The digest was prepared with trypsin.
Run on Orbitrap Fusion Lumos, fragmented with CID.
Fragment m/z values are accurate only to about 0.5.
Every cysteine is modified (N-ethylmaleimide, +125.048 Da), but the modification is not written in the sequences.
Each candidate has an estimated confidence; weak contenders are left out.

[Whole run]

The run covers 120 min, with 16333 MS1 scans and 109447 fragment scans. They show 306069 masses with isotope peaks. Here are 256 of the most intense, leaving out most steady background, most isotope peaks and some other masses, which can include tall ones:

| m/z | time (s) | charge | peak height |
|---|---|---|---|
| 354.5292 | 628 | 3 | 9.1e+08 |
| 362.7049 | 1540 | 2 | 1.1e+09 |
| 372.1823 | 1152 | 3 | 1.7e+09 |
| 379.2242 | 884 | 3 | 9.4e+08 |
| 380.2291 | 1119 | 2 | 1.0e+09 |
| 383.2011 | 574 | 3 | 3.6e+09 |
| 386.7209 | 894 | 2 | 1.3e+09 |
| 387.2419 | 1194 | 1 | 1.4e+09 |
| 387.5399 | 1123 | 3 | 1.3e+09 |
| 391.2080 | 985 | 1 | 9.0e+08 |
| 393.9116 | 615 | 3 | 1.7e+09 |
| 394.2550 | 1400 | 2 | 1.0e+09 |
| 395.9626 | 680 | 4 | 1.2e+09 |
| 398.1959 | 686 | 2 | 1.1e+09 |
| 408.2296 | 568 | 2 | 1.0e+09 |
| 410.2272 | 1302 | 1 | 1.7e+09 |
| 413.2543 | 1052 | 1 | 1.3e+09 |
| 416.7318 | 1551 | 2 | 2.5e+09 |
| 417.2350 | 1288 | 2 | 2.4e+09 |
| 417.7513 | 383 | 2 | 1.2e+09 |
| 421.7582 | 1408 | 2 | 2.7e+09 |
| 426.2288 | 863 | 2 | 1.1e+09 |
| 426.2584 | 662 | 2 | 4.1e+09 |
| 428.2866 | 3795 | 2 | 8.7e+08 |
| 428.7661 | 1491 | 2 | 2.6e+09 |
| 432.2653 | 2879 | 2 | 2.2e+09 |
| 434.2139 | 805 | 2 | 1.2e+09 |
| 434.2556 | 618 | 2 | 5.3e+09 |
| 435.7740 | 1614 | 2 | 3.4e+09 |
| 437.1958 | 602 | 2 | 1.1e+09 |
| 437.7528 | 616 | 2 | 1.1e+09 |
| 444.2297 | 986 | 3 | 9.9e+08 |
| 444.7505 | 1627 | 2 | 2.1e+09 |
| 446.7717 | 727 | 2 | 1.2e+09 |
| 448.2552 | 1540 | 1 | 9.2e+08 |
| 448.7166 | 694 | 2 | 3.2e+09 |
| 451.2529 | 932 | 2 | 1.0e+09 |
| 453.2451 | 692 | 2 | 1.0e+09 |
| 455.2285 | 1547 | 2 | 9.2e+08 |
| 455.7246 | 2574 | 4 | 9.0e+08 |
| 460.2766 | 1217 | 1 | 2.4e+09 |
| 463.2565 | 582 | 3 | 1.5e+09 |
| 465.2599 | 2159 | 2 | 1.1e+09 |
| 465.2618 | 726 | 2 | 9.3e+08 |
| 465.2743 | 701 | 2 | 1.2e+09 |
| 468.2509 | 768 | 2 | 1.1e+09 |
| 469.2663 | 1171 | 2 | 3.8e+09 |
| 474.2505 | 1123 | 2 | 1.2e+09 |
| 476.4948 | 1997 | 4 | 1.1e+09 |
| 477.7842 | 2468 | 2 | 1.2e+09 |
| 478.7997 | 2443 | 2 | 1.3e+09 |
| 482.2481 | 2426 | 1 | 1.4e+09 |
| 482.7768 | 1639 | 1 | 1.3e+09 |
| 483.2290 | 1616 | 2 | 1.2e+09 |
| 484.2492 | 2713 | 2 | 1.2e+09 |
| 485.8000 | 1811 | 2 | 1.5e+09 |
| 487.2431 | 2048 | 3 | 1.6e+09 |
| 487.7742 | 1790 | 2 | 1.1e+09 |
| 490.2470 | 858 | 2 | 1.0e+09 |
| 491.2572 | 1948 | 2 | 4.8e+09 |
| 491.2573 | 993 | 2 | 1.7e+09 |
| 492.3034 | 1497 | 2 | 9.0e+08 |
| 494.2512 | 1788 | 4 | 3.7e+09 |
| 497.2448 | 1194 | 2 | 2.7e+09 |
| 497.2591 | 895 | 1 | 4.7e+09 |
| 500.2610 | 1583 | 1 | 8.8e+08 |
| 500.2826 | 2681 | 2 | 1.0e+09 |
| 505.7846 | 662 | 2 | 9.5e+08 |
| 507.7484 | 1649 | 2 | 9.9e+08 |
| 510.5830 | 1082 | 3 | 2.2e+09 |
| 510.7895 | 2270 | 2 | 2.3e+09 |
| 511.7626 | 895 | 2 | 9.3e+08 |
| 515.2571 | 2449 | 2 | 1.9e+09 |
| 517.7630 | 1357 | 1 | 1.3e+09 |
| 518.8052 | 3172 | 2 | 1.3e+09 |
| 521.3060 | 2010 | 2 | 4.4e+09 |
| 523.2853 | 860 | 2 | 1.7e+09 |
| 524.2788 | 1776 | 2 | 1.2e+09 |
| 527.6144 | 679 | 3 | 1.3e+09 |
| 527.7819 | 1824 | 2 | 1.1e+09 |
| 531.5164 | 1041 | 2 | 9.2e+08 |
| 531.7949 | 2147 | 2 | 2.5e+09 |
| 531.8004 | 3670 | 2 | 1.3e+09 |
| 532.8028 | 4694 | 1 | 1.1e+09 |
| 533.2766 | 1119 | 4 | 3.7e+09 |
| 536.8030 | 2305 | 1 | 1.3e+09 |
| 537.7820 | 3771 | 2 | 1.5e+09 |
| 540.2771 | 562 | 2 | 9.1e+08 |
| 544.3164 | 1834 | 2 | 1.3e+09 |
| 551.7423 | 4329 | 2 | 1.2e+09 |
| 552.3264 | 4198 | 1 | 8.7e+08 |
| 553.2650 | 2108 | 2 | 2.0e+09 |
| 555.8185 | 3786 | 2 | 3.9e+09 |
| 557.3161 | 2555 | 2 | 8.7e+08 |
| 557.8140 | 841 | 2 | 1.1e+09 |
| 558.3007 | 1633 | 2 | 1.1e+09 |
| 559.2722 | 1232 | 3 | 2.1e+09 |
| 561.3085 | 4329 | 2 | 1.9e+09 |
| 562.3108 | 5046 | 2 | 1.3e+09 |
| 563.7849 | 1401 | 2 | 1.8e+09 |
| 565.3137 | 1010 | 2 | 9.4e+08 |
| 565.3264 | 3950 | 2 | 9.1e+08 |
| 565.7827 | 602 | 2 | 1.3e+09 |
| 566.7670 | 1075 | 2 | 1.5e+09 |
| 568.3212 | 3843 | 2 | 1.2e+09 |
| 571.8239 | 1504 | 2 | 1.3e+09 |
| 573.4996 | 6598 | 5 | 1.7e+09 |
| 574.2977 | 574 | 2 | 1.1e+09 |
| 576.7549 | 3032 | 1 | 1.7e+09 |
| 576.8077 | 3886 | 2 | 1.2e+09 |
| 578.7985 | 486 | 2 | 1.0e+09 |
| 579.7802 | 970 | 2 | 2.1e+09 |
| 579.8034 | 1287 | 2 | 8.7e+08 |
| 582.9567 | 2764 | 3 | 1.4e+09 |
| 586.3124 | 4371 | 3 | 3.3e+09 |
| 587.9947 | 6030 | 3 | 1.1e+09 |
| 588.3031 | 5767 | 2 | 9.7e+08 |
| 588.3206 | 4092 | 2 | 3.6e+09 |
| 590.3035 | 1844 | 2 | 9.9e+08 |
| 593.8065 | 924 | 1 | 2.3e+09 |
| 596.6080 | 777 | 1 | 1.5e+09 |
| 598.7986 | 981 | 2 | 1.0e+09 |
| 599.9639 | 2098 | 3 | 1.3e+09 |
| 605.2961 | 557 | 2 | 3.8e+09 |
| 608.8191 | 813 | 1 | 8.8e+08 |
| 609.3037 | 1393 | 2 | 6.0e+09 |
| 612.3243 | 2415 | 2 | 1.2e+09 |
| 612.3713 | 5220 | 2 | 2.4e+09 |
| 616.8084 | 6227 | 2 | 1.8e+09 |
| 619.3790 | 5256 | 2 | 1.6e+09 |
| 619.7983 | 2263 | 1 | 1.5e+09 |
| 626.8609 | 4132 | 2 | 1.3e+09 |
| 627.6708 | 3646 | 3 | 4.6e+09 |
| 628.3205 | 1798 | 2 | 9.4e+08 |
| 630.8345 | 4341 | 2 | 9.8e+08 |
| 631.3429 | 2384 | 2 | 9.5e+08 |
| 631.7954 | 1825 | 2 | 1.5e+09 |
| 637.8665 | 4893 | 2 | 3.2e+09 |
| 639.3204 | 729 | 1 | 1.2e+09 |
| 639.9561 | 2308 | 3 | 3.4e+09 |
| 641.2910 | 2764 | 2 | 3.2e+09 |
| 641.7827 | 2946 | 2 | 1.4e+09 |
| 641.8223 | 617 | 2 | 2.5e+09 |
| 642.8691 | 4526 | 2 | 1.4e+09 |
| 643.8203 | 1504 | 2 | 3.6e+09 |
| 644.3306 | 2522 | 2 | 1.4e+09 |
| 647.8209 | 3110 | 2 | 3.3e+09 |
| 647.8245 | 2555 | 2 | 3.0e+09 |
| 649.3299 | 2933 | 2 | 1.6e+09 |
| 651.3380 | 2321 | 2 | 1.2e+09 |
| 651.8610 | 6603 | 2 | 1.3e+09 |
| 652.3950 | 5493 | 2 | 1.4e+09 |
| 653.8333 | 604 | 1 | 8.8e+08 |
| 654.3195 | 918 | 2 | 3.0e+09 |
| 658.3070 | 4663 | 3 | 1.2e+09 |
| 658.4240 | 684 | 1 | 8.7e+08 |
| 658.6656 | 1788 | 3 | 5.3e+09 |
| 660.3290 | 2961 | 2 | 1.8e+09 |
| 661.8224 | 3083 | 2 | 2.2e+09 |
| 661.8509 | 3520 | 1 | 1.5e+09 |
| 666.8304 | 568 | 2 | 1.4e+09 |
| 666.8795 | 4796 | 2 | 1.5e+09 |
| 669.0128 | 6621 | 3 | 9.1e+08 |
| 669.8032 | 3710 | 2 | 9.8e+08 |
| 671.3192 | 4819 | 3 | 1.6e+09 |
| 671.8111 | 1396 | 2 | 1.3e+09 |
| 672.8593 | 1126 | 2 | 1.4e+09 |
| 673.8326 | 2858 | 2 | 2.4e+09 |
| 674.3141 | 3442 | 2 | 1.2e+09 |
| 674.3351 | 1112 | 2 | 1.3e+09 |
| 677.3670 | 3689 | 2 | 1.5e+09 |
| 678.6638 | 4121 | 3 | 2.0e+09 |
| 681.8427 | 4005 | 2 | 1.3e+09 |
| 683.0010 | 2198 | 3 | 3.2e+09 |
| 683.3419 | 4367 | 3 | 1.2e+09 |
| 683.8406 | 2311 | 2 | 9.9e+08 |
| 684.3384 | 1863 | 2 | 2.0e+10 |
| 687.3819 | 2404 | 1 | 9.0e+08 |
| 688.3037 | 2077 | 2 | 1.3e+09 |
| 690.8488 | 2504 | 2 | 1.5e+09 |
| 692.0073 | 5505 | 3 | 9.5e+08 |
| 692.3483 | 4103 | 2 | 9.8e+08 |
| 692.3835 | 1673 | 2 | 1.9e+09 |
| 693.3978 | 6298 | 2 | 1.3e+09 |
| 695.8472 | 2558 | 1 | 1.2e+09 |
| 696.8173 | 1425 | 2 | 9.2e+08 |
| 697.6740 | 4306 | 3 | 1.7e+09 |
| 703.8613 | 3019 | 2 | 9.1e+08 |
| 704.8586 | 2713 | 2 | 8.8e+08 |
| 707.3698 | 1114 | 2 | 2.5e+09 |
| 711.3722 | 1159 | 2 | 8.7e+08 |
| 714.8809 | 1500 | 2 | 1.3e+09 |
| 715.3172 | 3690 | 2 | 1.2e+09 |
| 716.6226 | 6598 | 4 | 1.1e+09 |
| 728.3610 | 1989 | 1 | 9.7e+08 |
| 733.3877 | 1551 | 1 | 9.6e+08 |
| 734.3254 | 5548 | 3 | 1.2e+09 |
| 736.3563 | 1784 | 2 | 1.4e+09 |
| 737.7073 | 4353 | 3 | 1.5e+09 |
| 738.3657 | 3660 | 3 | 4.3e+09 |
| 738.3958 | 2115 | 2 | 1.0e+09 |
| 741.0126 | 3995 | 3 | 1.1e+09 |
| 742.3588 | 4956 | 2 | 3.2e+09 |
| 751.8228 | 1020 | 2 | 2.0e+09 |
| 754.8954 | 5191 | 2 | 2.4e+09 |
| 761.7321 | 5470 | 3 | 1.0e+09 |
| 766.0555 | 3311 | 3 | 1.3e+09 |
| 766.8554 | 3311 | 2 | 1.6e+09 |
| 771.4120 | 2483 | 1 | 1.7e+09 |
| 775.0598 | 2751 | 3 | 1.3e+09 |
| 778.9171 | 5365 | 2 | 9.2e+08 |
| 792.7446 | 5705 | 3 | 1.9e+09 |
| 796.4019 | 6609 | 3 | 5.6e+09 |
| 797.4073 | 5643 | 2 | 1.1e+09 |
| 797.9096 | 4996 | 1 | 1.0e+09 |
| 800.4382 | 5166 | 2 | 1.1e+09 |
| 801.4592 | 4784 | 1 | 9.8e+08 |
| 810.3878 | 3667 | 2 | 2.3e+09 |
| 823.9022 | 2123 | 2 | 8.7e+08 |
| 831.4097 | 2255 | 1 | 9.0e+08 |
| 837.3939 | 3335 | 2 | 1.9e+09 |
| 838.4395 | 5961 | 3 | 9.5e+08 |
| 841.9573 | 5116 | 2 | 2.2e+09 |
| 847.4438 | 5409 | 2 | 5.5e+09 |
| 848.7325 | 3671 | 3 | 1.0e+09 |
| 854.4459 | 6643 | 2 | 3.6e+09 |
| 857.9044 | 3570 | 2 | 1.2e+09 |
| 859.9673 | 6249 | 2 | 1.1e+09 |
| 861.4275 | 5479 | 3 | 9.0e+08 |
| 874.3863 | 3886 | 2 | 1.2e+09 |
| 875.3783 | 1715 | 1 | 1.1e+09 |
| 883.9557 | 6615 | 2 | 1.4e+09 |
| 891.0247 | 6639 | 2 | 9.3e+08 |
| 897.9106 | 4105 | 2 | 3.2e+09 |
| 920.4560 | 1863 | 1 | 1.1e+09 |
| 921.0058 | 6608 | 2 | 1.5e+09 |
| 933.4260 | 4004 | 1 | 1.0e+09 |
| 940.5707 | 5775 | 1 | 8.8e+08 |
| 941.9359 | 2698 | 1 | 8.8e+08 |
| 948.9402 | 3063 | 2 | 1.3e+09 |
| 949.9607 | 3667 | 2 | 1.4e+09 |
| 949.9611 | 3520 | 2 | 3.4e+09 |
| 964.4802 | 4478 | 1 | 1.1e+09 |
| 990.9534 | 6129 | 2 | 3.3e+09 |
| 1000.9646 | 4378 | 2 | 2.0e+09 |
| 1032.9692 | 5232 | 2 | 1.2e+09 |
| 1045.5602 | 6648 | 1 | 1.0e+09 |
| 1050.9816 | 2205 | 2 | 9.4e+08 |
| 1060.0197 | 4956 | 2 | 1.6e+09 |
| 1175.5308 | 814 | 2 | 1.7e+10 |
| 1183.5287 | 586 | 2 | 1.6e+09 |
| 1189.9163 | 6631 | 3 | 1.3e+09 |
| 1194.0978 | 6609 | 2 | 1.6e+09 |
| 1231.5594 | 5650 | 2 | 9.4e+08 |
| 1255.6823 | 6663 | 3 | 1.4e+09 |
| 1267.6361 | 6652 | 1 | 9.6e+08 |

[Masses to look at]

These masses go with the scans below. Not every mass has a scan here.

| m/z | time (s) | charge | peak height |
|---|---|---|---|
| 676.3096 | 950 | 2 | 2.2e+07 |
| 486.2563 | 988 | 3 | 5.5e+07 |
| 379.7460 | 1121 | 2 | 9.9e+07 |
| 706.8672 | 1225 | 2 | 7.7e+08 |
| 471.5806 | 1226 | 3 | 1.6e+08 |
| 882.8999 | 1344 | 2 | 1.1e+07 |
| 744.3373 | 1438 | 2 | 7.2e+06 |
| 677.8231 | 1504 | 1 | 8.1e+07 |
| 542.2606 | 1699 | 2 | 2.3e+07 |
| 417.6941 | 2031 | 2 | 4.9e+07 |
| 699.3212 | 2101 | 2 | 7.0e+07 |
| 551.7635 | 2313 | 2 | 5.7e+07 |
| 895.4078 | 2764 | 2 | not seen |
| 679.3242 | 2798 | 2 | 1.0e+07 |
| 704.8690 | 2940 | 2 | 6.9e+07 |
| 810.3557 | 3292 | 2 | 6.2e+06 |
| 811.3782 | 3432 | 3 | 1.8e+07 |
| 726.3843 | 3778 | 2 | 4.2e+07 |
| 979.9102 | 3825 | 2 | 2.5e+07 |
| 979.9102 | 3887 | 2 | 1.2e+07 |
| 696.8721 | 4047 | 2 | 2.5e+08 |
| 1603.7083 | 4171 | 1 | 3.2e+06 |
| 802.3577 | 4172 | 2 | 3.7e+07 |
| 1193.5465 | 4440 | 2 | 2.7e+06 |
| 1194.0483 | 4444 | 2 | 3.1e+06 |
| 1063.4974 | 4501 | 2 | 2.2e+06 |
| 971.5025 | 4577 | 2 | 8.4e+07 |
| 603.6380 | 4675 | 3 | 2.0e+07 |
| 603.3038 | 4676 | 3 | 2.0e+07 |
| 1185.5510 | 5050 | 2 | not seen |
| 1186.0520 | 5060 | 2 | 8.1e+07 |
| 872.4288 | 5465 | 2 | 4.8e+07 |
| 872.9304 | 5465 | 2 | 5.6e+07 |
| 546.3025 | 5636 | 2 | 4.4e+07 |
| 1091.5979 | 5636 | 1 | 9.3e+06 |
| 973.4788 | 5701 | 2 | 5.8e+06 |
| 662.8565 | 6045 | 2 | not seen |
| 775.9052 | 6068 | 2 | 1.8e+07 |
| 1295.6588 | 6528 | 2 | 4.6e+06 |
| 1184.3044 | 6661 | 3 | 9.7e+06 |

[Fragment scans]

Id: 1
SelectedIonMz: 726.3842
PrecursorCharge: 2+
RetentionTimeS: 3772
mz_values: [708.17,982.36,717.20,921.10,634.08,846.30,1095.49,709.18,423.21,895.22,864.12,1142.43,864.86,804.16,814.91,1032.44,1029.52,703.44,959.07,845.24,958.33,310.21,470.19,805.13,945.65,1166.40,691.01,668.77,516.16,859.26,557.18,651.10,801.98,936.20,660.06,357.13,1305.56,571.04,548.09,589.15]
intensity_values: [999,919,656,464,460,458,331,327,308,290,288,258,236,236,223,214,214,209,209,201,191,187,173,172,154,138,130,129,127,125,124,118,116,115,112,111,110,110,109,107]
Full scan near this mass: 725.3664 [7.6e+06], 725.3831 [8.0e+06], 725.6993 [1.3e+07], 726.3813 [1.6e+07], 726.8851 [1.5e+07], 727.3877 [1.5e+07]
Suggested sequence: ALTALSDEEVIYK [confident, 99%]
Identified fragments: 310.21 (y2) | 357.13 (b4) | 423.21 (y3) | 470.19 (b5) | 557.18 (b6) | 634.08 (y11^2+) | 651.10 (y5) | 691.01 (y12^2+) | 717.20 (p-H2O^2+) | 895.22 (y7) | 982.36 (y8) | 1029.52 (b10) | 1095.49 (y9) | 1142.43 (b11) | 1166.40 (y10) | 1305.56 (b12)

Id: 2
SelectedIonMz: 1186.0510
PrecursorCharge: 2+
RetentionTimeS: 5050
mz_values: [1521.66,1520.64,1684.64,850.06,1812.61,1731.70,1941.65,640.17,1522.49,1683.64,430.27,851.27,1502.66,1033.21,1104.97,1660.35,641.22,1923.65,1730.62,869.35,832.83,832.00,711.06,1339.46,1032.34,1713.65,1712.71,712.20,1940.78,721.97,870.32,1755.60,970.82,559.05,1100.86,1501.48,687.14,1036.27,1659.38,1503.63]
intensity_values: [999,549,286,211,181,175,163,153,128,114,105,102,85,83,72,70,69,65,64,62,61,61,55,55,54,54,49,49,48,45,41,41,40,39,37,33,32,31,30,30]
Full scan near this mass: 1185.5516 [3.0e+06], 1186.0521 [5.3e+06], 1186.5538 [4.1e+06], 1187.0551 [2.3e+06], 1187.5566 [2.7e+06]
Suggested sequence: VAEMQGAYPDFEYGTAPLPEGK picked at isotope +1 [confident, 99%]
Identified fragments: 430.27 (y4) | 559.05 (b5) | 640.17 (y6) | 641.22 (y6 isotope) | 687.14 (b7) | 711.06 (y7) | 850.06 (b8) | 869.35 (y9) | 870.32 (y9 isotope) | 1032.34 (y10) | 1501.48 (b13) | 1502.66 (y14-H2O) | 1520.64 (y14) | 1659.38 (b15) | 1683.64 (y15) | 1712.71 (b16-H2O) | 1730.62 (b16) | 1923.65 (b18-NH3) | 1940.78 (b18)

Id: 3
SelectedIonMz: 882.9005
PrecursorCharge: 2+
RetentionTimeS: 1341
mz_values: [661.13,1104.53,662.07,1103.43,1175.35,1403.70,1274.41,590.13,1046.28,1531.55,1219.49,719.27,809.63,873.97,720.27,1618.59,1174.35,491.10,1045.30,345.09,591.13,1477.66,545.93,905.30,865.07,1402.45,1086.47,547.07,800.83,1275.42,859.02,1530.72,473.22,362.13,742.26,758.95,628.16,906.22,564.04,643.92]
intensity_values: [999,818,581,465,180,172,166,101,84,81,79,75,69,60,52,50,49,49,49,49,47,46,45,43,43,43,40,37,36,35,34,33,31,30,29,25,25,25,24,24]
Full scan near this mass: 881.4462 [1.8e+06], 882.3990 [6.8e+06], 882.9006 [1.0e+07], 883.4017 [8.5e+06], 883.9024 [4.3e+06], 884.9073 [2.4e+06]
Suggested sequence: MREEDPTWEVEQSK picked at isotope +1 [confident, 99%]
Identified fragments: 345.09 (y3-NH3) | 362.13 (y3) | 473.22 (y4-H2O) | 491.10 (y4) | 590.13 (y5) | 591.13 (y5 isotope) | 661.13 (b5) | 719.27 (y6) | 905.30 (y7) | 906.22 (y7 isotope) | 1045.30 (b8) | 1086.47 (y9-NH3) | 1103.43 (y9) | 1174.35 (b9) | 1402.45 (b11) | 1530.72 (b12)

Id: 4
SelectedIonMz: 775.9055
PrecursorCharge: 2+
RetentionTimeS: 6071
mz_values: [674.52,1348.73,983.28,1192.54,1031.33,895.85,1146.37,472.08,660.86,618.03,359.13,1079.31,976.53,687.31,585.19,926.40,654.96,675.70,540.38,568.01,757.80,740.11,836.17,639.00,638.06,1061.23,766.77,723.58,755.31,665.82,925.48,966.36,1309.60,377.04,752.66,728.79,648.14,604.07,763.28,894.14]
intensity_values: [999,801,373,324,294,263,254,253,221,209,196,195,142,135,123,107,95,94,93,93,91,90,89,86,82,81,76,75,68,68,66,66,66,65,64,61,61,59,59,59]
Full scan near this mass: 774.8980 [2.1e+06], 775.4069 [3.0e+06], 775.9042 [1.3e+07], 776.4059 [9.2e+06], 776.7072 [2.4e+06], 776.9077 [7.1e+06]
Suggested sequence: IGAYYGCLLLRPS [confident, 99%]
Identified fragments: 359.13 (y3) | 377.04 (a4) | 472.08 (y4) | 568.01 (b5) | 585.19 (y5) | 674.52 (b11^2+) | 766.77 (p-H2O^2+) | 926.40 (y7) | 983.28 (y8) | 1061.23 (b9-H2O) | 1079.31 (b9) | 1146.37 (y9) | 1192.54 (b10) | 1309.60 (y10) | 1348.73 (b11)

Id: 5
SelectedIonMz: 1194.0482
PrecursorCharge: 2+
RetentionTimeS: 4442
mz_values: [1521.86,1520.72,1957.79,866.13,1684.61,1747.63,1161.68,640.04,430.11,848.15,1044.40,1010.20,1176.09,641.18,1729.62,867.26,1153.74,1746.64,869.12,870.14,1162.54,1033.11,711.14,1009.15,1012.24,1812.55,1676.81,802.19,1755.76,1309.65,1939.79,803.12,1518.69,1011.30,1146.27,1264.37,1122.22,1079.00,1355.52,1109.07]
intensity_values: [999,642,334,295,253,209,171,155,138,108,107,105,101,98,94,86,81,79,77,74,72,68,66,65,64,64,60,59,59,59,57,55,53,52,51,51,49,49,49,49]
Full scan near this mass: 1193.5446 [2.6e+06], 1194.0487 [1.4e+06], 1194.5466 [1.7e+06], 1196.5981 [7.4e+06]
Suggested sequence: VAEM[Oxidation]Q[Deamidated]GAYPDFEYGTAPLPEGK [probable, 85%]
Identified fragments: 430.11 (y4) | 640.04 (y6) | 711.14 (y7) | 1044.40 (y19^2+) | 1109.07 (y20^2+) | 1161.68 (y11) | 1162.54 (y11 isotope) | 1355.52 (b12) | 1518.69 (b13) | 1520.72 (y14) | 1676.81 (b15) | 1729.62 (b16-H2O) | 1747.63 (b16) | 1939.79 (b18-H2O) | 1957.79 (b18)

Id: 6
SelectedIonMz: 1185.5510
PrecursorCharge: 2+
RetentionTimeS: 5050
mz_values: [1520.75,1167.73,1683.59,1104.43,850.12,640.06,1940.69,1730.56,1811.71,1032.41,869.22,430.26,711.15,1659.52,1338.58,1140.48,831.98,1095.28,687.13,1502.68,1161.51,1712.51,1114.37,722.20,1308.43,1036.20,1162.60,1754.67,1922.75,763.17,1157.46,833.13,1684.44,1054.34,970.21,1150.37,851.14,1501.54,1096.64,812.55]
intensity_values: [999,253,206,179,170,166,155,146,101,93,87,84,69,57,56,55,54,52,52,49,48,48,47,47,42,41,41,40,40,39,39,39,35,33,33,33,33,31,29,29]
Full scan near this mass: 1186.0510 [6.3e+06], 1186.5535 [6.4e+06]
Against scan 5, the neutral mass is about 16.99 Da lighter. Shared peaks include that scan's y4, y6, y7, y11 and y14. Moved by the same mass: scan 5's b12 to 1338.58, b13 to 1501.54, b15 to 1659.52, b16 to 1730.56, b18 to 1940.69.
Suggested sequence: VAEMQGAYPDFEYGTAPLPEGK [confident, 99%]
Identified fragments: 430.26 (y4) | 640.06 (y6) | 687.13 (b7) | 711.15 (y7) | 850.12 (b8) | 851.14 (b8 isotope) | 869.22 (y9) | 970.21 (y18^2+) | 1032.41 (y10) | 1161.51 (y11) | 1162.60 (y11 isotope) | 1308.43 (y12) | 1338.58 (b12) | 1501.54 (b13) | 1502.68 (y14-H2O) | 1520.75 (y14) | 1659.52 (b15) | 1683.59 (y15) | 1684.44 (y15 isotope) | 1712.51 (b16-H2O) | 1730.56 (b16) | 1754.67 (y16) | 1811.71 (y17) | 1940.69 (b18)

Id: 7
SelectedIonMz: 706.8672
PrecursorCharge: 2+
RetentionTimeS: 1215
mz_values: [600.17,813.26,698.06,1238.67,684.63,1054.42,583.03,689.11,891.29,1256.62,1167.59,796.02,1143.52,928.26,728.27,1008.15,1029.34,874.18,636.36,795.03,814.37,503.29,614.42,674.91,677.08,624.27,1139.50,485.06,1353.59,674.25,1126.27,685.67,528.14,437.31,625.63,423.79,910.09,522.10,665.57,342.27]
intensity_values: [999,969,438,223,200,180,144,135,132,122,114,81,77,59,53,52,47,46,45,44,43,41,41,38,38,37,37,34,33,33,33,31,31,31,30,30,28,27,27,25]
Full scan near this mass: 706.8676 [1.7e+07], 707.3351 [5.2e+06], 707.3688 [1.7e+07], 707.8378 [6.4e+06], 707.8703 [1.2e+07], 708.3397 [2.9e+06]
Suggested sequence: RINTDQYYLAR [confident, 99%]
Identified fragments: 342.27 (y3-NH3) | 485.06 (b4) | 522.10 (y4) | 583.03 (b5-NH3) | 600.17 (b5) | 698.06 (p-H2O^2+) | 728.27 (b6) | 813.26 (y6) | 814.37 (y6 isotope) | 874.18 (b7-NH3) | 891.29 (b7) | 928.26 (y7) | 1029.34 (y8) | 1054.42 (b8) | 1139.50 (a9) | 1143.52 (y9) | 1167.59 (b9) | 1238.67 (b10) | 1256.62 (y10)

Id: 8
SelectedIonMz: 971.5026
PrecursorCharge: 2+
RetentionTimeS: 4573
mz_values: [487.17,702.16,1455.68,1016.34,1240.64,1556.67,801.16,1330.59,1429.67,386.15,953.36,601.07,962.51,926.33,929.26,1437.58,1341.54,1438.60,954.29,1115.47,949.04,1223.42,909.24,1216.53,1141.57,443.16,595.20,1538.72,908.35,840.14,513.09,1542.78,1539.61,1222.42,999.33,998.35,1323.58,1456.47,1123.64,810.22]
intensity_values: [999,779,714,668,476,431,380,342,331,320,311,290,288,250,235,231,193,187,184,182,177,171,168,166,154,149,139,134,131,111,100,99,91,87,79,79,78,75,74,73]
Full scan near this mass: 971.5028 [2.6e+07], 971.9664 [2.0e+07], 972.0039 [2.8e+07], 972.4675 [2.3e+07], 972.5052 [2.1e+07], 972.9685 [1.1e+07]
Suggested sequence: DNGLIVNTVSQVTNTPNR [confident, 99%]
Identified fragments: 386.15 (y3) | 487.17 (y4) | 513.09 (b5) | 595.20 (b6-NH3) | 601.07 (y5) | 702.16 (y6) | 801.16 (y7) | 810.22 (b8-NH3) | 908.35 (b9-H2O) | 909.24 (b9-NH3) | 926.33 (b9) | 929.26 (y8) | 962.51 (p-H2O^2+) | 998.35 (y9-H2O) | 999.33 (y9-NH3) | 1016.34 (y9) | 1115.47 (y10) | 1123.64 (b11-H2O) | 1141.57 (b11) | 1216.53 (y11) | 1222.42 (b12-H2O) | 1223.42 (b12-NH3) | 1240.64 (b12) | 1323.58 (b13-H2O) | 1330.59 (y12) | 1341.54 (b13) | 1429.67 (y13) | 1437.58 (b14-H2O) | 1455.68 (b14) | 1538.72 (b15-H2O) | 1539.61 (b15-H2O isotope) | 1542.78 (y14) | 1556.67 (b15)

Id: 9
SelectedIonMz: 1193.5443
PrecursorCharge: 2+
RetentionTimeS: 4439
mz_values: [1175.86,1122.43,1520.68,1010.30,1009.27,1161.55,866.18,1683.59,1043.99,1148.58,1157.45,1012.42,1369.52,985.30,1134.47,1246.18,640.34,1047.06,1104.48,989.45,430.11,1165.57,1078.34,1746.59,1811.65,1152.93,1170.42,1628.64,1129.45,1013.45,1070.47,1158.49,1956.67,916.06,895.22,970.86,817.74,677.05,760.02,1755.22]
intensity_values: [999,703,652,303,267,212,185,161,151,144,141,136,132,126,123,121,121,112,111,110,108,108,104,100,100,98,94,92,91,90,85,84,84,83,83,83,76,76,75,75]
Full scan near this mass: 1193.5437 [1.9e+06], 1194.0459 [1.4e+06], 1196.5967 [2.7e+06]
Against scan 5, this peptide measures about 1.01 Da lighter. Shared peaks include scan 5's y4, y6, y11, y14 and y19^2+.
Suggested sequence: VAEM[Oxidation]QGAYPDFEYGTAPLPEGK [probable, 90%]
Identified fragments: 430.11 (y4) | 640.34 (y6) | 866.18 (b8) | 970.86 (y18^2+) | 1043.99 (y19^2+) | 1078.34 (b10) | 1161.55 (y11) | 1520.68 (y14) | 1683.59 (y15) | 1746.59 (b16) | 1811.65 (y17) | 1956.67 (b18)

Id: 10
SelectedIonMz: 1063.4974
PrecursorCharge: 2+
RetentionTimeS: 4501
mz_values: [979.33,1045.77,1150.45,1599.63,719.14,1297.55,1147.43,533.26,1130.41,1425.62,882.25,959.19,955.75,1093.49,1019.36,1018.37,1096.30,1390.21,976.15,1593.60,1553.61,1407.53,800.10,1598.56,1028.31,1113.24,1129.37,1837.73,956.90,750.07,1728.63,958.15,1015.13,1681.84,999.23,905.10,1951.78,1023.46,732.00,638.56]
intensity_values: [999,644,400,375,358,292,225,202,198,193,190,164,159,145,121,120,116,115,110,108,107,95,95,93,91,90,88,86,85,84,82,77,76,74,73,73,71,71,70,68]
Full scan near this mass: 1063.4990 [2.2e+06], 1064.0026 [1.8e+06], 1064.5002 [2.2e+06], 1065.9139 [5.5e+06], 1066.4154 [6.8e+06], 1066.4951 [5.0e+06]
Suggested sequence: TNTQQQQFGNPYWMLNR [confident, 99%]
Identified fragments: 533.26 (y4) | 719.14 (y5) | 882.25 (y6) | 955.75 (y15^2+) | 979.33 (y7) | 1093.49 (y8) | 1129.37 (b10-H2O) | 1130.41 (b10-NH3) | 1147.43 (b10) | 1150.45 (y9) | 1297.55 (y10) | 1407.53 (b12) | 1425.62 (y11) | 1553.61 (y12) | 1593.60 (b13) | 1681.84 (y13) | 1837.73 (b15) | 1951.78 (b16)

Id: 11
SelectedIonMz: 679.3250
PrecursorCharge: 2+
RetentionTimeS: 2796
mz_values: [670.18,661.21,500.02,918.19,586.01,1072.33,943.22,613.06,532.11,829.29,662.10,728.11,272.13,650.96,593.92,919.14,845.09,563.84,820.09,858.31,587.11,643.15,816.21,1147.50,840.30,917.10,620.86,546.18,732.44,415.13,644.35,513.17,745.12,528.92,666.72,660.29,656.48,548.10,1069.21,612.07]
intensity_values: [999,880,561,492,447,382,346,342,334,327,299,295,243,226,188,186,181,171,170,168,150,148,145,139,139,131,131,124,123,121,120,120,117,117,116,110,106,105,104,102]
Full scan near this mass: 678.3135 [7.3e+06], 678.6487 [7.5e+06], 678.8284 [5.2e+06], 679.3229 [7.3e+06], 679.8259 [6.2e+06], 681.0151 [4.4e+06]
Suggested sequence: VSVENTDLCPR [confident, 99%]
Identified fragments: 272.13 (y2) | 415.13 (b4) | 500.02 (y3) | 528.92 (b5) | 586.01 (y9^2+) | 612.07 (b6-H2O) | 613.06 (y4) | 670.18 (p-H2O^2+) | 728.11 (y5 or b7-NH3) | 745.12 (b7) | 829.29 (y6) | 840.30 (b8-H2O) | 858.31 (b8) | 943.22 (y7) | 1069.21 (b9-NH3) | 1072.33 (y8)

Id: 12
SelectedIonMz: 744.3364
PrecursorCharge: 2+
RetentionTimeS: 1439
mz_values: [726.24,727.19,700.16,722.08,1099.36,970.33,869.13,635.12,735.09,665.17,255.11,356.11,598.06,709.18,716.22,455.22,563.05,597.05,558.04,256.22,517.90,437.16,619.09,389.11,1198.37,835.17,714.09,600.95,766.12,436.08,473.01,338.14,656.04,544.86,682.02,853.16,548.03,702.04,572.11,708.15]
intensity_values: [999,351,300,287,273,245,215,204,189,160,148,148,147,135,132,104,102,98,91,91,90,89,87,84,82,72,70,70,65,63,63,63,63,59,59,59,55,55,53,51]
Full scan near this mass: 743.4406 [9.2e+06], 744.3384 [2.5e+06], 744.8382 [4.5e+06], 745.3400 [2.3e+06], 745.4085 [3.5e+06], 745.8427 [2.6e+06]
Suggested sequence: SAMVETFSSENTGK [confident, 99%]
Identified fragments: 389.11 (b4) | 548.03 (y5) | 600.95 (b6-H2O) | 619.09 (b6) | 635.12 (y6) | 656.04 (y12-H2O^2+) | 665.17 (y12^2+) | 722.08 (y7) | 735.09 (p-H2O^2+) | 766.12 (b7) | 835.17 (b8-H2O) | 853.16 (b8) | 869.13 (y8) | 970.33 (y9) | 1099.36 (y10) | 1198.37 (y11)

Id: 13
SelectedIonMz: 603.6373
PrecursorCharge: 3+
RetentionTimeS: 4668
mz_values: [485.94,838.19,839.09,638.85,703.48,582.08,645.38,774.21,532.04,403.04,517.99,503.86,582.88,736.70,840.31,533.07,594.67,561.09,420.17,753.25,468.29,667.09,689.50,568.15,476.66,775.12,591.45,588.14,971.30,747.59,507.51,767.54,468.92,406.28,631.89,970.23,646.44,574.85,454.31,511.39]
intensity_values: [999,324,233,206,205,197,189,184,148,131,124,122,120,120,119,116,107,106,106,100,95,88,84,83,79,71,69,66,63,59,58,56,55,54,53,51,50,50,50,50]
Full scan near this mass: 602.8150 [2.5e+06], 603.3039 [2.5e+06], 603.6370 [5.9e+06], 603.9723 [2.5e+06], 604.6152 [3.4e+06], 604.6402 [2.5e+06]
Suggested sequence: AGWDTHGLPVELEVER picked at isotope +1 [confident, 99%]
Identified fragments: 403.04 (y3) | 468.29 (b9^2+) | 476.66 (y8-H2O^2+) | 485.94 (y8^2+) | 517.99 (b10^2+) | 532.04 (y4) | 582.08 (b11^2+) | 638.85 (b12^2+) | 703.48 (b13^2+) | 753.25 (b14^2+) | 774.21 (y6) | 775.12 (y6 isotope) | 838.19 (b8) | 970.23 (y8)

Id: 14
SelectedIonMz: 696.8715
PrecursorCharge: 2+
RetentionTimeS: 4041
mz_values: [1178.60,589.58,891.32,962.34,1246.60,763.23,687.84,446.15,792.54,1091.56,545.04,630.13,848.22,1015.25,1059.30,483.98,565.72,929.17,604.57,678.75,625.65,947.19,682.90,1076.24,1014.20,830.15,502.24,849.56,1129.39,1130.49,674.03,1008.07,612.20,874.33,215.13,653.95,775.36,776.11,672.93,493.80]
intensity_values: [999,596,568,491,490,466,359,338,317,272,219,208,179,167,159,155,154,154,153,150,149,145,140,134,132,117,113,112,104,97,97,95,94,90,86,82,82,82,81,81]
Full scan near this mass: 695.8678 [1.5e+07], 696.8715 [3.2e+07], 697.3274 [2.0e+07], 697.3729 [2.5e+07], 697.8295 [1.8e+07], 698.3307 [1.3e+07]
Suggested sequence: TLSEAQAFVEAVK [confident, 99%]
Identified fragments: 215.13 (b2) | 446.15 (y4) | 483.98 (b5-H2O) | 502.24 (b5) | 545.04 (y5) | 589.58 (y11^2+) | 612.20 (b6-H2O) | 630.13 (b6) | 687.84 (p-H2O^2+) | 763.23 (y7) | 830.15 (b8-H2O) | 848.22 (b8) | 874.33 (y8-NH3) | 891.32 (y8) | 929.17 (b9-H2O) | 947.19 (b9) | 962.34 (y9) | 1059.30 (b10-NH3) | 1076.24 (b10) | 1091.56 (y10) | 1129.39 (b11-H2O) | 1178.60 (y11) | 1246.60 (b12)

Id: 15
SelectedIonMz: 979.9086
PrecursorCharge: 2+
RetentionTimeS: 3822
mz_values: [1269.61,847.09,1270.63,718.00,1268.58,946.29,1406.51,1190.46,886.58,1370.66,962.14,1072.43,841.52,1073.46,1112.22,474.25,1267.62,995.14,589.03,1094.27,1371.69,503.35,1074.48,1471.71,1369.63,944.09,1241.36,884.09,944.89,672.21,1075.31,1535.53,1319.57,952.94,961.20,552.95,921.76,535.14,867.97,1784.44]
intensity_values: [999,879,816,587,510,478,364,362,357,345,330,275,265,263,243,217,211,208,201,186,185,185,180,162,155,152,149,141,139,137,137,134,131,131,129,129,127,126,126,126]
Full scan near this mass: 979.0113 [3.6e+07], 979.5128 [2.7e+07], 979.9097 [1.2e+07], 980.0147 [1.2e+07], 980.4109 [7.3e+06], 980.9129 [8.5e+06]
Suggested sequence: EFFESEDEVEEDGEIR [confident, 99%]
Identified fragments: 474.25 (y4) | 535.14 (b4-H2O) | 552.95 (b4) | 589.03 (y5) | 718.00 (y6) | 847.09 (y7) | 884.09 (b7) | 946.29 (y8) | 995.14 (b8-H2O) | 1094.27 (b9-H2O) | 1112.22 (b9) | 1190.46 (y10) | 1241.36 (b10) | 1319.57 (y11) | 1370.66 (b11) | 1371.69 (b11 isotope) | 1406.51 (y12) | 1535.53 (y13) | 1784.44 (b15)

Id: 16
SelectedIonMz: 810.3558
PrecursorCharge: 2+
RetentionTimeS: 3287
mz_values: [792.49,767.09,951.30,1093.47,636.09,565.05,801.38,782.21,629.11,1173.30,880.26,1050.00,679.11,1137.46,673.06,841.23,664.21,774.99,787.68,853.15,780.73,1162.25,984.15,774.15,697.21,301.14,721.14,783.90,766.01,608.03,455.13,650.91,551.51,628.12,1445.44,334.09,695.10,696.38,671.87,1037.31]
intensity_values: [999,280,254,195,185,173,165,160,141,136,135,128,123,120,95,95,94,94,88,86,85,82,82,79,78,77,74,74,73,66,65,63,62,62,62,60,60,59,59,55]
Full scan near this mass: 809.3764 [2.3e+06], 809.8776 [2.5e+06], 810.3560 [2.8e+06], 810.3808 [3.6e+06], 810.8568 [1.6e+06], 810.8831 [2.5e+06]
Suggested sequence: DM[Oxidation]GYSVALMADSTSR [confident, 99%]
Identified fragments: 565.05 (y5) | 636.09 (y6) | 679.11 (y13^2+) | 767.09 (y7) | 801.38 (p-H2O^2+) | 853.15 (b8) | 880.26 (y8) | 951.30 (y9) | 984.15 (b9) | 1037.31 (b10-H2O) | 1137.46 (y11) | 1445.44 (b14)

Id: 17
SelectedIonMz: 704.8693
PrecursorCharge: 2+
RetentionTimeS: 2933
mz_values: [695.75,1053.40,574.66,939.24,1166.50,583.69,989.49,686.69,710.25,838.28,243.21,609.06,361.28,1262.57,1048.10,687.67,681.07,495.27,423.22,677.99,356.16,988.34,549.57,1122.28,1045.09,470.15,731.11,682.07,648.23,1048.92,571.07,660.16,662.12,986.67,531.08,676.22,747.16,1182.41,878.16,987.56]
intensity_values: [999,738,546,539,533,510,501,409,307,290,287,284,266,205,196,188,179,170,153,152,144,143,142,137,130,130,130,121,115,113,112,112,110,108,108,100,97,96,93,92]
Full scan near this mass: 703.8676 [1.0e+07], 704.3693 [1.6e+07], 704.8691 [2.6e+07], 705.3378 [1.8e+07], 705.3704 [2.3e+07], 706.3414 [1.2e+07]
Suggested sequence: LEINTQTGEYLK [confident, 99%]
Identified fragments: 243.21 (b2 or y2-NH3) | 356.16 (b3) | 423.22 (y3) | 470.15 (b4) | 571.07 (b5) | 574.66 (y10-H2O^2+) | 583.69 (y10^2+) | 648.23 (y11^2+) | 695.75 (p-H2O^2+) | 710.25 (y6) | 838.28 (y7) | 939.24 (y8) | 1053.40 (y9) | 1166.50 (y10) | 1262.57 (b11)

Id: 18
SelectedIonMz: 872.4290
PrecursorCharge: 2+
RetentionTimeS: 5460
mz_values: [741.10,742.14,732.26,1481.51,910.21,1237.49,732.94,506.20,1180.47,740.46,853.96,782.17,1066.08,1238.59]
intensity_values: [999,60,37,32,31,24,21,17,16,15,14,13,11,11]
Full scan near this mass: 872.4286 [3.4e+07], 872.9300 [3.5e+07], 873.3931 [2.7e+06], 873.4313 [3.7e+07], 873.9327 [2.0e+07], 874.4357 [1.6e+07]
Suggested sequence: YVPFGNGVQFEMVTR [confident, 99%]
Identified fragments: 506.20 (y4) | 732.26 (y13-H2O^2+) | 741.10 (y13^2+) | 782.17 (y6) | 910.21 (y7) | 1180.47 (y10) | 1237.49 (y11) | 1481.51 (y13)

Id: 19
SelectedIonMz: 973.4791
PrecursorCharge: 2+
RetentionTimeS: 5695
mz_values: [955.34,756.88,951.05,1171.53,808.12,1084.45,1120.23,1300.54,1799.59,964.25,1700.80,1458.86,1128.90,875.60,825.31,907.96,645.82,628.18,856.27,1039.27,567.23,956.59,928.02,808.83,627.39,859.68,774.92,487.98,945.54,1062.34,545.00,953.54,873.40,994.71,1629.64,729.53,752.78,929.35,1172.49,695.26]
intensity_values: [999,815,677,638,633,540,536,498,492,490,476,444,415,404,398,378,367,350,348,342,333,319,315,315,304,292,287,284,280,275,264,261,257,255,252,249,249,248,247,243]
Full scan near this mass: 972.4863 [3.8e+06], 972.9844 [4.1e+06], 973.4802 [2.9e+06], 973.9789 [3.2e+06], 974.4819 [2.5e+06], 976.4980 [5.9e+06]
Suggested sequence: CMQGTESLYLQHLAVK [confident, 99%]
Identified fragments: 487.98 (b3) | 545.00 (b4) | 567.23 (y5) | 628.18 (b5-H2O) | 695.26 (y6) | 729.53 (y13^2+) | 774.92 (b6) | 808.12 (y7) | 859.68 (y15^2+) | 964.25 (p-H2O^2+) | 1084.45 (y9) | 1120.23 (b9-H2O) | 1171.53 (y10) | 1172.49 (y10 isotope) | 1300.54 (y11) | 1458.86 (y13) | 1629.64 (b13) | 1700.80 (b14) | 1799.59 (b15)

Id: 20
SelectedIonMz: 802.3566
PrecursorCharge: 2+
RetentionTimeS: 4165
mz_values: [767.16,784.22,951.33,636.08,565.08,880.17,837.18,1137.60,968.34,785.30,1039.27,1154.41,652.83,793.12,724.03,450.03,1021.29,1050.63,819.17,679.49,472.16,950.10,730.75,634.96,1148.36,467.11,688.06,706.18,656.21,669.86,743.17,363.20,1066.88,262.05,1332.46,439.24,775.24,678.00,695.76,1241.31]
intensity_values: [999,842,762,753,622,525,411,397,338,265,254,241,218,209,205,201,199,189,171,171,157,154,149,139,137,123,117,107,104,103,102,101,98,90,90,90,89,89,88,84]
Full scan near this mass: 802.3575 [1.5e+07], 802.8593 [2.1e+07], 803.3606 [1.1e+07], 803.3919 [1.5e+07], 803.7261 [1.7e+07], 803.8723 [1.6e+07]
Compared with scan 16, this peptide measures about 16.00 Da lighter. Recurring here: that scan's y5, y6, y7, y8, y9, y11 and y13^2+. Shifted by that mass: that scan's b8 to 837.18, b9 to 968.34.
Suggested sequence: DMGYSVALMADSTSR [confident, 99%]
Identified fragments: 262.05 (y2) | 363.20 (y3) | 450.03 (y4) | 467.11 (b4) | 565.08 (y5) | 634.96 (b6-H2O) | 636.08 (y6) | 679.49 (y13^2+) | 706.18 (b7-H2O) | 724.03 (b7) | 767.16 (y7) | 793.12 (p-H2O^2+) | 819.17 (b8-H2O) | 837.18 (b8) | 880.17 (y8) | 950.10 (b9-H2O) | 951.33 (y9) | 968.34 (b9) | 1021.29 (b10-H2O) | 1039.27 (b10) | 1137.60 (y11) | 1154.41 (b11) | 1241.31 (b12)

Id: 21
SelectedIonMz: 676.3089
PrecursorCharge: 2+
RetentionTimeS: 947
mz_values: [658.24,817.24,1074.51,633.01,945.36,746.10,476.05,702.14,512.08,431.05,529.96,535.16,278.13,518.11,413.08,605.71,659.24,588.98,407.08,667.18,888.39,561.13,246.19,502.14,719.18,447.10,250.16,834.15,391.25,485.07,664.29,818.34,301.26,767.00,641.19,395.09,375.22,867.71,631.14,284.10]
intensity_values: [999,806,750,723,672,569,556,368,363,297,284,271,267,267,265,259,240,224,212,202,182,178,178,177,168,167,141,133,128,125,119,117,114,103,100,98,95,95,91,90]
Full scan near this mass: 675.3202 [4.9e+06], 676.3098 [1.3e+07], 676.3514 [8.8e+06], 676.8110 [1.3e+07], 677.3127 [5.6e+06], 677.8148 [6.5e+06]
Suggested sequence: NYEGAALDADNAK [confident, 99%]
Identified fragments: 250.16 (a2) | 278.13 (b2) | 407.08 (b3) | 447.10 (y4 or b4-NH3) | 518.11 (y5 or b5-NH3) | 535.16 (b5) | 588.98 (b6-NH3) | 633.01 (y6) | 667.18 (p-H2O^2+) | 702.14 (b7-NH3) | 719.18 (b7) | 746.10 (y7) | 817.24 (y8) | 818.34 (y8 isotope) | 834.15 (b8) | 888.39 (y9) | 945.36 (y10) | 1074.51 (y11)

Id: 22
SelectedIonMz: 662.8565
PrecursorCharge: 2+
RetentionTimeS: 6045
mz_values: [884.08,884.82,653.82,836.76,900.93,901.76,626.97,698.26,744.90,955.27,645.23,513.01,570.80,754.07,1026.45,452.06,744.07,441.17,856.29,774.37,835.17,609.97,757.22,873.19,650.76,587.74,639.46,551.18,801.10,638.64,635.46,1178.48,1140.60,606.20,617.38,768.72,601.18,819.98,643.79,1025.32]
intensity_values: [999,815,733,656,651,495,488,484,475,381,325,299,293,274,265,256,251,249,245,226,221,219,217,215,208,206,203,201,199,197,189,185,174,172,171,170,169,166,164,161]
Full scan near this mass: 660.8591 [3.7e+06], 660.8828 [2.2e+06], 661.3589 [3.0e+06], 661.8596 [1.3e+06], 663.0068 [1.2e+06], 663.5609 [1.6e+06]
Suggested sequence: ALNAAWFVFGTK [confident, 99%]
Identified fragments: 441.17 (b5) | 452.06 (y4) | 551.18 (y5) | 570.80 (y10^2+) | 626.97 (b6 or y11^2+) | 653.82 (p-H2O^2+) | 698.26 (y6) | 757.22 (b7-NH3) | 774.37 (b7) | 856.29 (b8-NH3) | 873.19 (b8) | 884.08 (y7) | 955.27 (y8) | 1026.45 (y9) | 1140.60 (y10) | 1178.48 (b11)

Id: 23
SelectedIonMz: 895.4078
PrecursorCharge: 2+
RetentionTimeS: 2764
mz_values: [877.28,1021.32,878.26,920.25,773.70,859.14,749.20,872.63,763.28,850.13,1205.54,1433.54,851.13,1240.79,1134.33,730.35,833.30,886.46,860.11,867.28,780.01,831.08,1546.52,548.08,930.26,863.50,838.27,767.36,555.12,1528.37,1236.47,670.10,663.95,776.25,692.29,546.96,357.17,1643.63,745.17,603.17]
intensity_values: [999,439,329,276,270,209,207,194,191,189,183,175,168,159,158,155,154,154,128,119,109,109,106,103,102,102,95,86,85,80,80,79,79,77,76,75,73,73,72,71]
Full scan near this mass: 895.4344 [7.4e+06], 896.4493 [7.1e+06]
Suggested sequence: NEICALTSYDHEAAK [confident, 99%]
Identified fragments: 357.17 (b3) | 555.12 (y5) | 603.17 (y11^2+) | 670.10 (y6) | 773.70 (y13^2+) | 833.30 (y7) | 838.27 (y14^2+) | 886.46 (p-H2O^2+) | 920.25 (y8) | 1021.32 (y9) | 1134.33 (y10) | 1205.54 (y11) | 1433.54 (y12) | 1546.52 (y13) | 1643.63 (b14)

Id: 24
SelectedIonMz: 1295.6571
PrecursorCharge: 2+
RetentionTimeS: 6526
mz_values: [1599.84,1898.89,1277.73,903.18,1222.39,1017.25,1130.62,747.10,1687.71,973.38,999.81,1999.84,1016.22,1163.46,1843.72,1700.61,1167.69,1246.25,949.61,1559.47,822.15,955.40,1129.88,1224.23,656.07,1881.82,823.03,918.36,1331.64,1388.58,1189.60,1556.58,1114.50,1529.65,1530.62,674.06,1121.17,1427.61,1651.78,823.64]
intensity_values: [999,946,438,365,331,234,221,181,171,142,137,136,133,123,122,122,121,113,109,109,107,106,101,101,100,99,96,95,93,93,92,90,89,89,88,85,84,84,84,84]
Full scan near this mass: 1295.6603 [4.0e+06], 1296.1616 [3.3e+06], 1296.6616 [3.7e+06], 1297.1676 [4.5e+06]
Suggested sequence: none found

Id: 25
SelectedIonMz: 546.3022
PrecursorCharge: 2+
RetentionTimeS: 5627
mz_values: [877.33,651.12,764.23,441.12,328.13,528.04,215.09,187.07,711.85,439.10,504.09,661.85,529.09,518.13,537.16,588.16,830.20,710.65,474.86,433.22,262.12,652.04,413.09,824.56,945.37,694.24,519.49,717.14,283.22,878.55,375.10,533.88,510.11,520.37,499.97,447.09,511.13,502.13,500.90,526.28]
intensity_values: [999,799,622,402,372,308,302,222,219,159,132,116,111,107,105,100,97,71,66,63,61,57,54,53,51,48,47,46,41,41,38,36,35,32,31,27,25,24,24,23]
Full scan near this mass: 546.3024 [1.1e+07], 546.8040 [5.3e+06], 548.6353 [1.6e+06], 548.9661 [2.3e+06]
Suggested sequence: DVLLFELDK [confident, 99%]
Identified fragments: 187.07 (a2) | 215.09 (b2) | 262.12 (y2) | 328.13 (b3) | 375.10 (y3) | 413.09 (a4) | 439.10 (y7^2+) | 441.12 (b4) | 504.09 (y4) | 537.16 (p-H2O^2+) | 588.16 (b5) | 651.12 (y5) | 652.04 (y5 isotope) | 717.14 (b6) | 764.23 (y6) | 830.20 (b7) | 877.33 (y7) | 945.37 (b8)

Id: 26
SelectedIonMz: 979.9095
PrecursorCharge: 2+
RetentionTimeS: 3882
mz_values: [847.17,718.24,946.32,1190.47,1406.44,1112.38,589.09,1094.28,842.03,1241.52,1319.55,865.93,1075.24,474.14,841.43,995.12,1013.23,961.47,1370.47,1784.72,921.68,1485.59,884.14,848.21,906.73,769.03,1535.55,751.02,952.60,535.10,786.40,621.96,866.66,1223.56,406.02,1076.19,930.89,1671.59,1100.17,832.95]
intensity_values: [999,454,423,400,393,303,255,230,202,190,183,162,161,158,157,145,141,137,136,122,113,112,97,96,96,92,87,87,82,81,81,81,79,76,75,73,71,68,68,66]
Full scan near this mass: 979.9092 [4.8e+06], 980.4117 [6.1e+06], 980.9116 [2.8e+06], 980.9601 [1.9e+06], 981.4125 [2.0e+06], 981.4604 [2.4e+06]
Same precursor as scan 15. Shared peaks include that scan's y5, y6, y7, y8, y10, y11, y12 and y13.
Suggested sequence: EFFESEDEVEEDGEIR [confident, 99%]
Identified fragments: 406.02 (b3-H2O) | 474.14 (y4) | 535.10 (b4-H2O) | 589.09 (y5) | 621.96 (b5-H2O) | 718.24 (y6) | 751.02 (b6-H2O) | 769.03 (b6) | 832.95 (y14-H2O^2+) | 842.03 (y14^2+) | 847.17 (y7) | 848.21 (y7 isotope) | 884.14 (b7) | 946.32 (y8) | 995.12 (b8-H2O) | 1013.23 (b8) | 1075.24 (y9) | 1076.19 (y9 isotope) | 1094.28 (b9-H2O) | 1112.38 (b9) | 1190.47 (y10) | 1223.56 (b10-H2O) | 1241.52 (b10) | 1319.55 (y11) | 1370.47 (b11) | 1406.44 (y12) | 1485.59 (b12) | 1535.55 (y13) | 1671.59 (b14) | 1784.72 (b15)

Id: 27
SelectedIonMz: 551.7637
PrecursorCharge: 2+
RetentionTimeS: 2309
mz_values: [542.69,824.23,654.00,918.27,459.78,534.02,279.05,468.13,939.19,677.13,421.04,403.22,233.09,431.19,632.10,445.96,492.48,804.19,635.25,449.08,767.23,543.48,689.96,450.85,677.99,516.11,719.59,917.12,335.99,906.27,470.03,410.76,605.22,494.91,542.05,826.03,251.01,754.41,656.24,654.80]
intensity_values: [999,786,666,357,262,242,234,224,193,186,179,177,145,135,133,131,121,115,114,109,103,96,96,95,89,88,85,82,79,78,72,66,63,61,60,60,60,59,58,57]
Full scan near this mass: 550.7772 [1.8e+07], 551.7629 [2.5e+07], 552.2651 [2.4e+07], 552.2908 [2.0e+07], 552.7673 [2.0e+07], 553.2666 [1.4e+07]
Suggested sequence: YDGLWYASK [confident, 99%]
Identified fragments: 251.01 (a2) | 279.05 (b2) | 335.99 (b3) | 421.04 (a4) | 431.19 (b4-H2O) | 449.08 (b4) | 468.13 (y4) | 470.03 (y8^2+) | 542.69 (p-H2O^2+) | 635.25 (b5) | 654.00 (y5) | 767.23 (y6) | 824.23 (y7) | 939.19 (y8)

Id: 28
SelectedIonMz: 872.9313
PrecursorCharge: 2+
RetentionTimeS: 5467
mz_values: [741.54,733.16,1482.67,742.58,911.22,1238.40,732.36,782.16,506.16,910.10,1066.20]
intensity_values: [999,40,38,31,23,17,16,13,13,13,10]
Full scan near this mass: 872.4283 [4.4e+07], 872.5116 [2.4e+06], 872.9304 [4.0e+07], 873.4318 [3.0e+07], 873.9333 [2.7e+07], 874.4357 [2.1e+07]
Suggested sequence: YVPFGNGVQFEMVTR picked at isotope +1 [probable, 90%]
Identified fragments: 506.16 (y4) | 741.54 (y13^2+) | 782.16 (y6) | 1238.40 (b11)

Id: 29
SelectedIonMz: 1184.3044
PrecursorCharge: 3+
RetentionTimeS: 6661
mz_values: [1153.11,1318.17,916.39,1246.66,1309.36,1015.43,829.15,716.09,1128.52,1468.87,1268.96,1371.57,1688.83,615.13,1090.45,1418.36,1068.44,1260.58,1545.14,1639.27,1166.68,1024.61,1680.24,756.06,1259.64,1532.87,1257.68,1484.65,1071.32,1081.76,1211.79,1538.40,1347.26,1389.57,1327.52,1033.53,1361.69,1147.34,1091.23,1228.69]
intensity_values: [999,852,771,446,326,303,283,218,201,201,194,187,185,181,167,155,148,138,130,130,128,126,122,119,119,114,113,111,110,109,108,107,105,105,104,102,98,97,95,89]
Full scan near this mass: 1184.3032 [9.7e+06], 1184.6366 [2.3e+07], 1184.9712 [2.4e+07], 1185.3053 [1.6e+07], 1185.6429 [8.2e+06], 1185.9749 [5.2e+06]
Suggested sequence: VNTFPPQVHLLPPPSEELALNELVSLTCLVR [possible, 45%] / VNTFPPQVHLIPPPSEELALNELVSLTCLVR [possible, 45%]
I/L variants: identical fragment masses.
Identified fragments, taking the likeliest candidate: 615.13 (y4) | 916.39 (y7) | 1015.43 (y8) | 1090.45 (b20^2+) | 1128.52 (y9) | 1147.34 (b21^2+) | 1153.11 (y20^2+) | 1246.66 (b11) | 1257.68 (y10 or y22-NH3^2+) | 1259.64 (b23-H2O^2+) | 1268.96 (b23^2+) | 1309.36 (b24-H2O^2+) | 1318.17 (b24^2+) | 1361.69 (b25^2+) | 1371.57 (y11) | 1418.36 (b26^2+) | 1468.87 (b27^2+) | 1484.65 (y12) | 1545.14 (y27^2+) | 1639.27 (b29^2+) | 1680.24 (b30-NH3^2+ or b30-H2O^2+) | 1688.83 (b30^2+)

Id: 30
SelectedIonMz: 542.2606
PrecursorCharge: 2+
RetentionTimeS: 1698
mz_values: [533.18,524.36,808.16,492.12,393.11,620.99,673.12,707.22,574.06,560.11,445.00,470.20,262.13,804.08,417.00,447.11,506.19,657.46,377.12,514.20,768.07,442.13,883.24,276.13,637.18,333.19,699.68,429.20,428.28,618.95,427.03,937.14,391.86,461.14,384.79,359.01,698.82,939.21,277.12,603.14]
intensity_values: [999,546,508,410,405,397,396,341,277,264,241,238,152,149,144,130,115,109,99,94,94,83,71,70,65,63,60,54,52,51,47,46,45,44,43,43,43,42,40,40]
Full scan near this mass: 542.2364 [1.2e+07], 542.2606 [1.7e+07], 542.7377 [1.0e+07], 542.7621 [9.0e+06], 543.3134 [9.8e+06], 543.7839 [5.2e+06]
Suggested sequence: SGMTFLNGEK [confident, 99%]
Identified fragments: 333.19 (y3) | 359.01 (b4-H2O) | 377.12 (b4) | 429.20 (y4-H2O) | 447.11 (y4) | 470.20 (y8^2+) | 506.19 (b5-H2O) | 533.18 (p-H2O^2+) | 560.11 (y5) | 637.18 (b6) | 707.22 (y6) | 808.16 (y7 or b8) | 937.14 (b9) | 939.21 (y8)

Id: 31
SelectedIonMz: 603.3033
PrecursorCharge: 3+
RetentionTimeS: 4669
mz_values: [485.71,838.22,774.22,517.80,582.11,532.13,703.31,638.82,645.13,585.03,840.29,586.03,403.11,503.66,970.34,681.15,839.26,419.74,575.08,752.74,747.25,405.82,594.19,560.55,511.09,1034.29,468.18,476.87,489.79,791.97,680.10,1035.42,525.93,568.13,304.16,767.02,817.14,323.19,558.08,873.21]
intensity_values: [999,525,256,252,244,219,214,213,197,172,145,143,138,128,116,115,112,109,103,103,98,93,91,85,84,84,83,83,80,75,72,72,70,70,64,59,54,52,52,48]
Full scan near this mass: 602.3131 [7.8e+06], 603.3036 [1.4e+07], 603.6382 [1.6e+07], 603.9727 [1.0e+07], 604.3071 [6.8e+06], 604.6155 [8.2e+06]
Suggested sequence: AGWDTHGLPVELEVER [confident, 99%]
Identified fragments: 304.16 (y2) | 323.19 (y5^2+) | 403.11 (y3) | 419.74 (b8^2+) | 468.18 (b9^2+) | 485.71 (y8^2+) | 517.80 (b10^2+) | 532.13 (y4) | 560.55 (y14^3+) | 582.11 (b11^2+) | 638.82 (b12^2+) | 645.13 (y5) | 703.31 (b13^2+) | 747.25 (y13^2+) | 752.74 (b14^2+) | 774.22 (y6) | 817.14 (b15^2+) | 838.22 (b8) | 839.26 (b8 isotope) | 840.29 (y14^2+) | 873.21 (y7) | 970.34 (y8) | 1034.29 (b10)

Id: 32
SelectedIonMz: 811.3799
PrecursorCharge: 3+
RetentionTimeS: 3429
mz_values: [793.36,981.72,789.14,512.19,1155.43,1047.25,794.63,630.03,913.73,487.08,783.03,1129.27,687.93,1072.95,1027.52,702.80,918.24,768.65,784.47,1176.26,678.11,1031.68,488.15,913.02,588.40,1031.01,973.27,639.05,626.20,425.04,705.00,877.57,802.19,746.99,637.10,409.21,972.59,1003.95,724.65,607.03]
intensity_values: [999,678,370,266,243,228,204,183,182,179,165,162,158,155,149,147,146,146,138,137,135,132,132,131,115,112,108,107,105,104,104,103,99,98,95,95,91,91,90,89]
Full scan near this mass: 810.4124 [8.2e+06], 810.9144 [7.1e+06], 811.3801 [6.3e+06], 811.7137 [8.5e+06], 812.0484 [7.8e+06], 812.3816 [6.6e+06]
Suggested sequence: AGLEVHAWYGATEEEYNSHIR [confident, 99%]
Identified fragments: 425.04 (y3) | 512.19 (y4) | 607.03 (b6) | 626.20 (y5) | 639.05 (y10^2+) | 678.11 (b7) | 687.93 (y17^3+) | 768.65 (y19^3+) | 789.14 (y6) | 877.57 (y14^2+) | 913.73 (y15^2+) | 918.24 (y7) | 981.72 (y16^2+) | 1031.68 (y17^2+) | 1047.25 (y8) | 1072.95 (b19^2+) | 1129.27 (b20^2+) | 1155.43 (b11) | 1176.26 (y9)

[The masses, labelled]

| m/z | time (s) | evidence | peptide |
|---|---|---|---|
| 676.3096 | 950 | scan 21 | NYEGAALDADNAK |
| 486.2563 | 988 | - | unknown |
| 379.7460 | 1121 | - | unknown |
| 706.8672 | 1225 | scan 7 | RINTDQYYLAR |
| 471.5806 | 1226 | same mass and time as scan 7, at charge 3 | RINTDQYYLAR |
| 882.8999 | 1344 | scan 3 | MREEDPTWEVEQSK picked at isotope +1 |
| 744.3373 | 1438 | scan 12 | SAMVETFSSENTGK |
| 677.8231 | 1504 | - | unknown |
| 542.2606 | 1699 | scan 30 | SGMTFLNGEK |
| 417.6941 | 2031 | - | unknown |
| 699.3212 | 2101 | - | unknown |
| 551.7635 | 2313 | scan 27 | YDGLWYASK |
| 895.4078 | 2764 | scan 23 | NEICALTSYDHEAAK |
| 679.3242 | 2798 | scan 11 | VSVENTDLCPR |
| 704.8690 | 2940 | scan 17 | LEINTQTGEYLK |
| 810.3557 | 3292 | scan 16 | DM[Oxidation]GYSVALMADSTSR |
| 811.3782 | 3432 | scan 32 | AGLEVHAWYGATEEEYNSHIR |
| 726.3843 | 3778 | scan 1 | ALTALSDEEVIYK |
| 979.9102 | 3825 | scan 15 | EFFESEDEVEEDGEIR |
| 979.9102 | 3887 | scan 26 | EFFESEDEVEEDGEIR |
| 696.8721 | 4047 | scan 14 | TLSEAQAFVEAVK |
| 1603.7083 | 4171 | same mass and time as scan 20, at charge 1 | DMGYSVALMADSTSR |
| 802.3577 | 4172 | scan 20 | DMGYSVALMADSTSR |
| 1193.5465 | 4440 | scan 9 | VAEM[Oxidation]QGAYPDFEYGTAPLPEGK |
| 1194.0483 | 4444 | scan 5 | VAEM[Oxidation]Q[Deamidated]GAYPDFEYGTAPLPEGK |
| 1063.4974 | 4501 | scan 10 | TNTQQQQFGNPYWMLNR |
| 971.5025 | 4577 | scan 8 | DNGLIVNTVSQVTNTPNR |
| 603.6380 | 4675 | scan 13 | AGWDTHGLPVELEVER picked at isotope +1 |
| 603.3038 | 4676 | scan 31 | AGWDTHGLPVELEVER |
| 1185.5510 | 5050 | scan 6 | VAEMQGAYPDFEYGTAPLPEGK |
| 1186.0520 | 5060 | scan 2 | VAEMQGAYPDFEYGTAPLPEGK picked at isotope +1 |
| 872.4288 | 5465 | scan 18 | YVPFGNGVQFEMVTR |
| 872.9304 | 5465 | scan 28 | YVPFGNGVQFEMVTR picked at isotope +1 |
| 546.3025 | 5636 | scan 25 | DVLLFELDK |
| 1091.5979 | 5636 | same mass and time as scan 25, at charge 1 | DVLLFELDK |
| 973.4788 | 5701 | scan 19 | CMQGTESLYLQHLAVK |
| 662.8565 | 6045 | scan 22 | ALNAAWFVFGTK |
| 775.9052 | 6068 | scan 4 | IGAYYGCLLLRPS |
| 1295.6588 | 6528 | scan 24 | unknown |
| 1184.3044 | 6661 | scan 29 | VNTFPPQVHLLPPPSEELALNELVSLTCLVR (I or L uncertain) |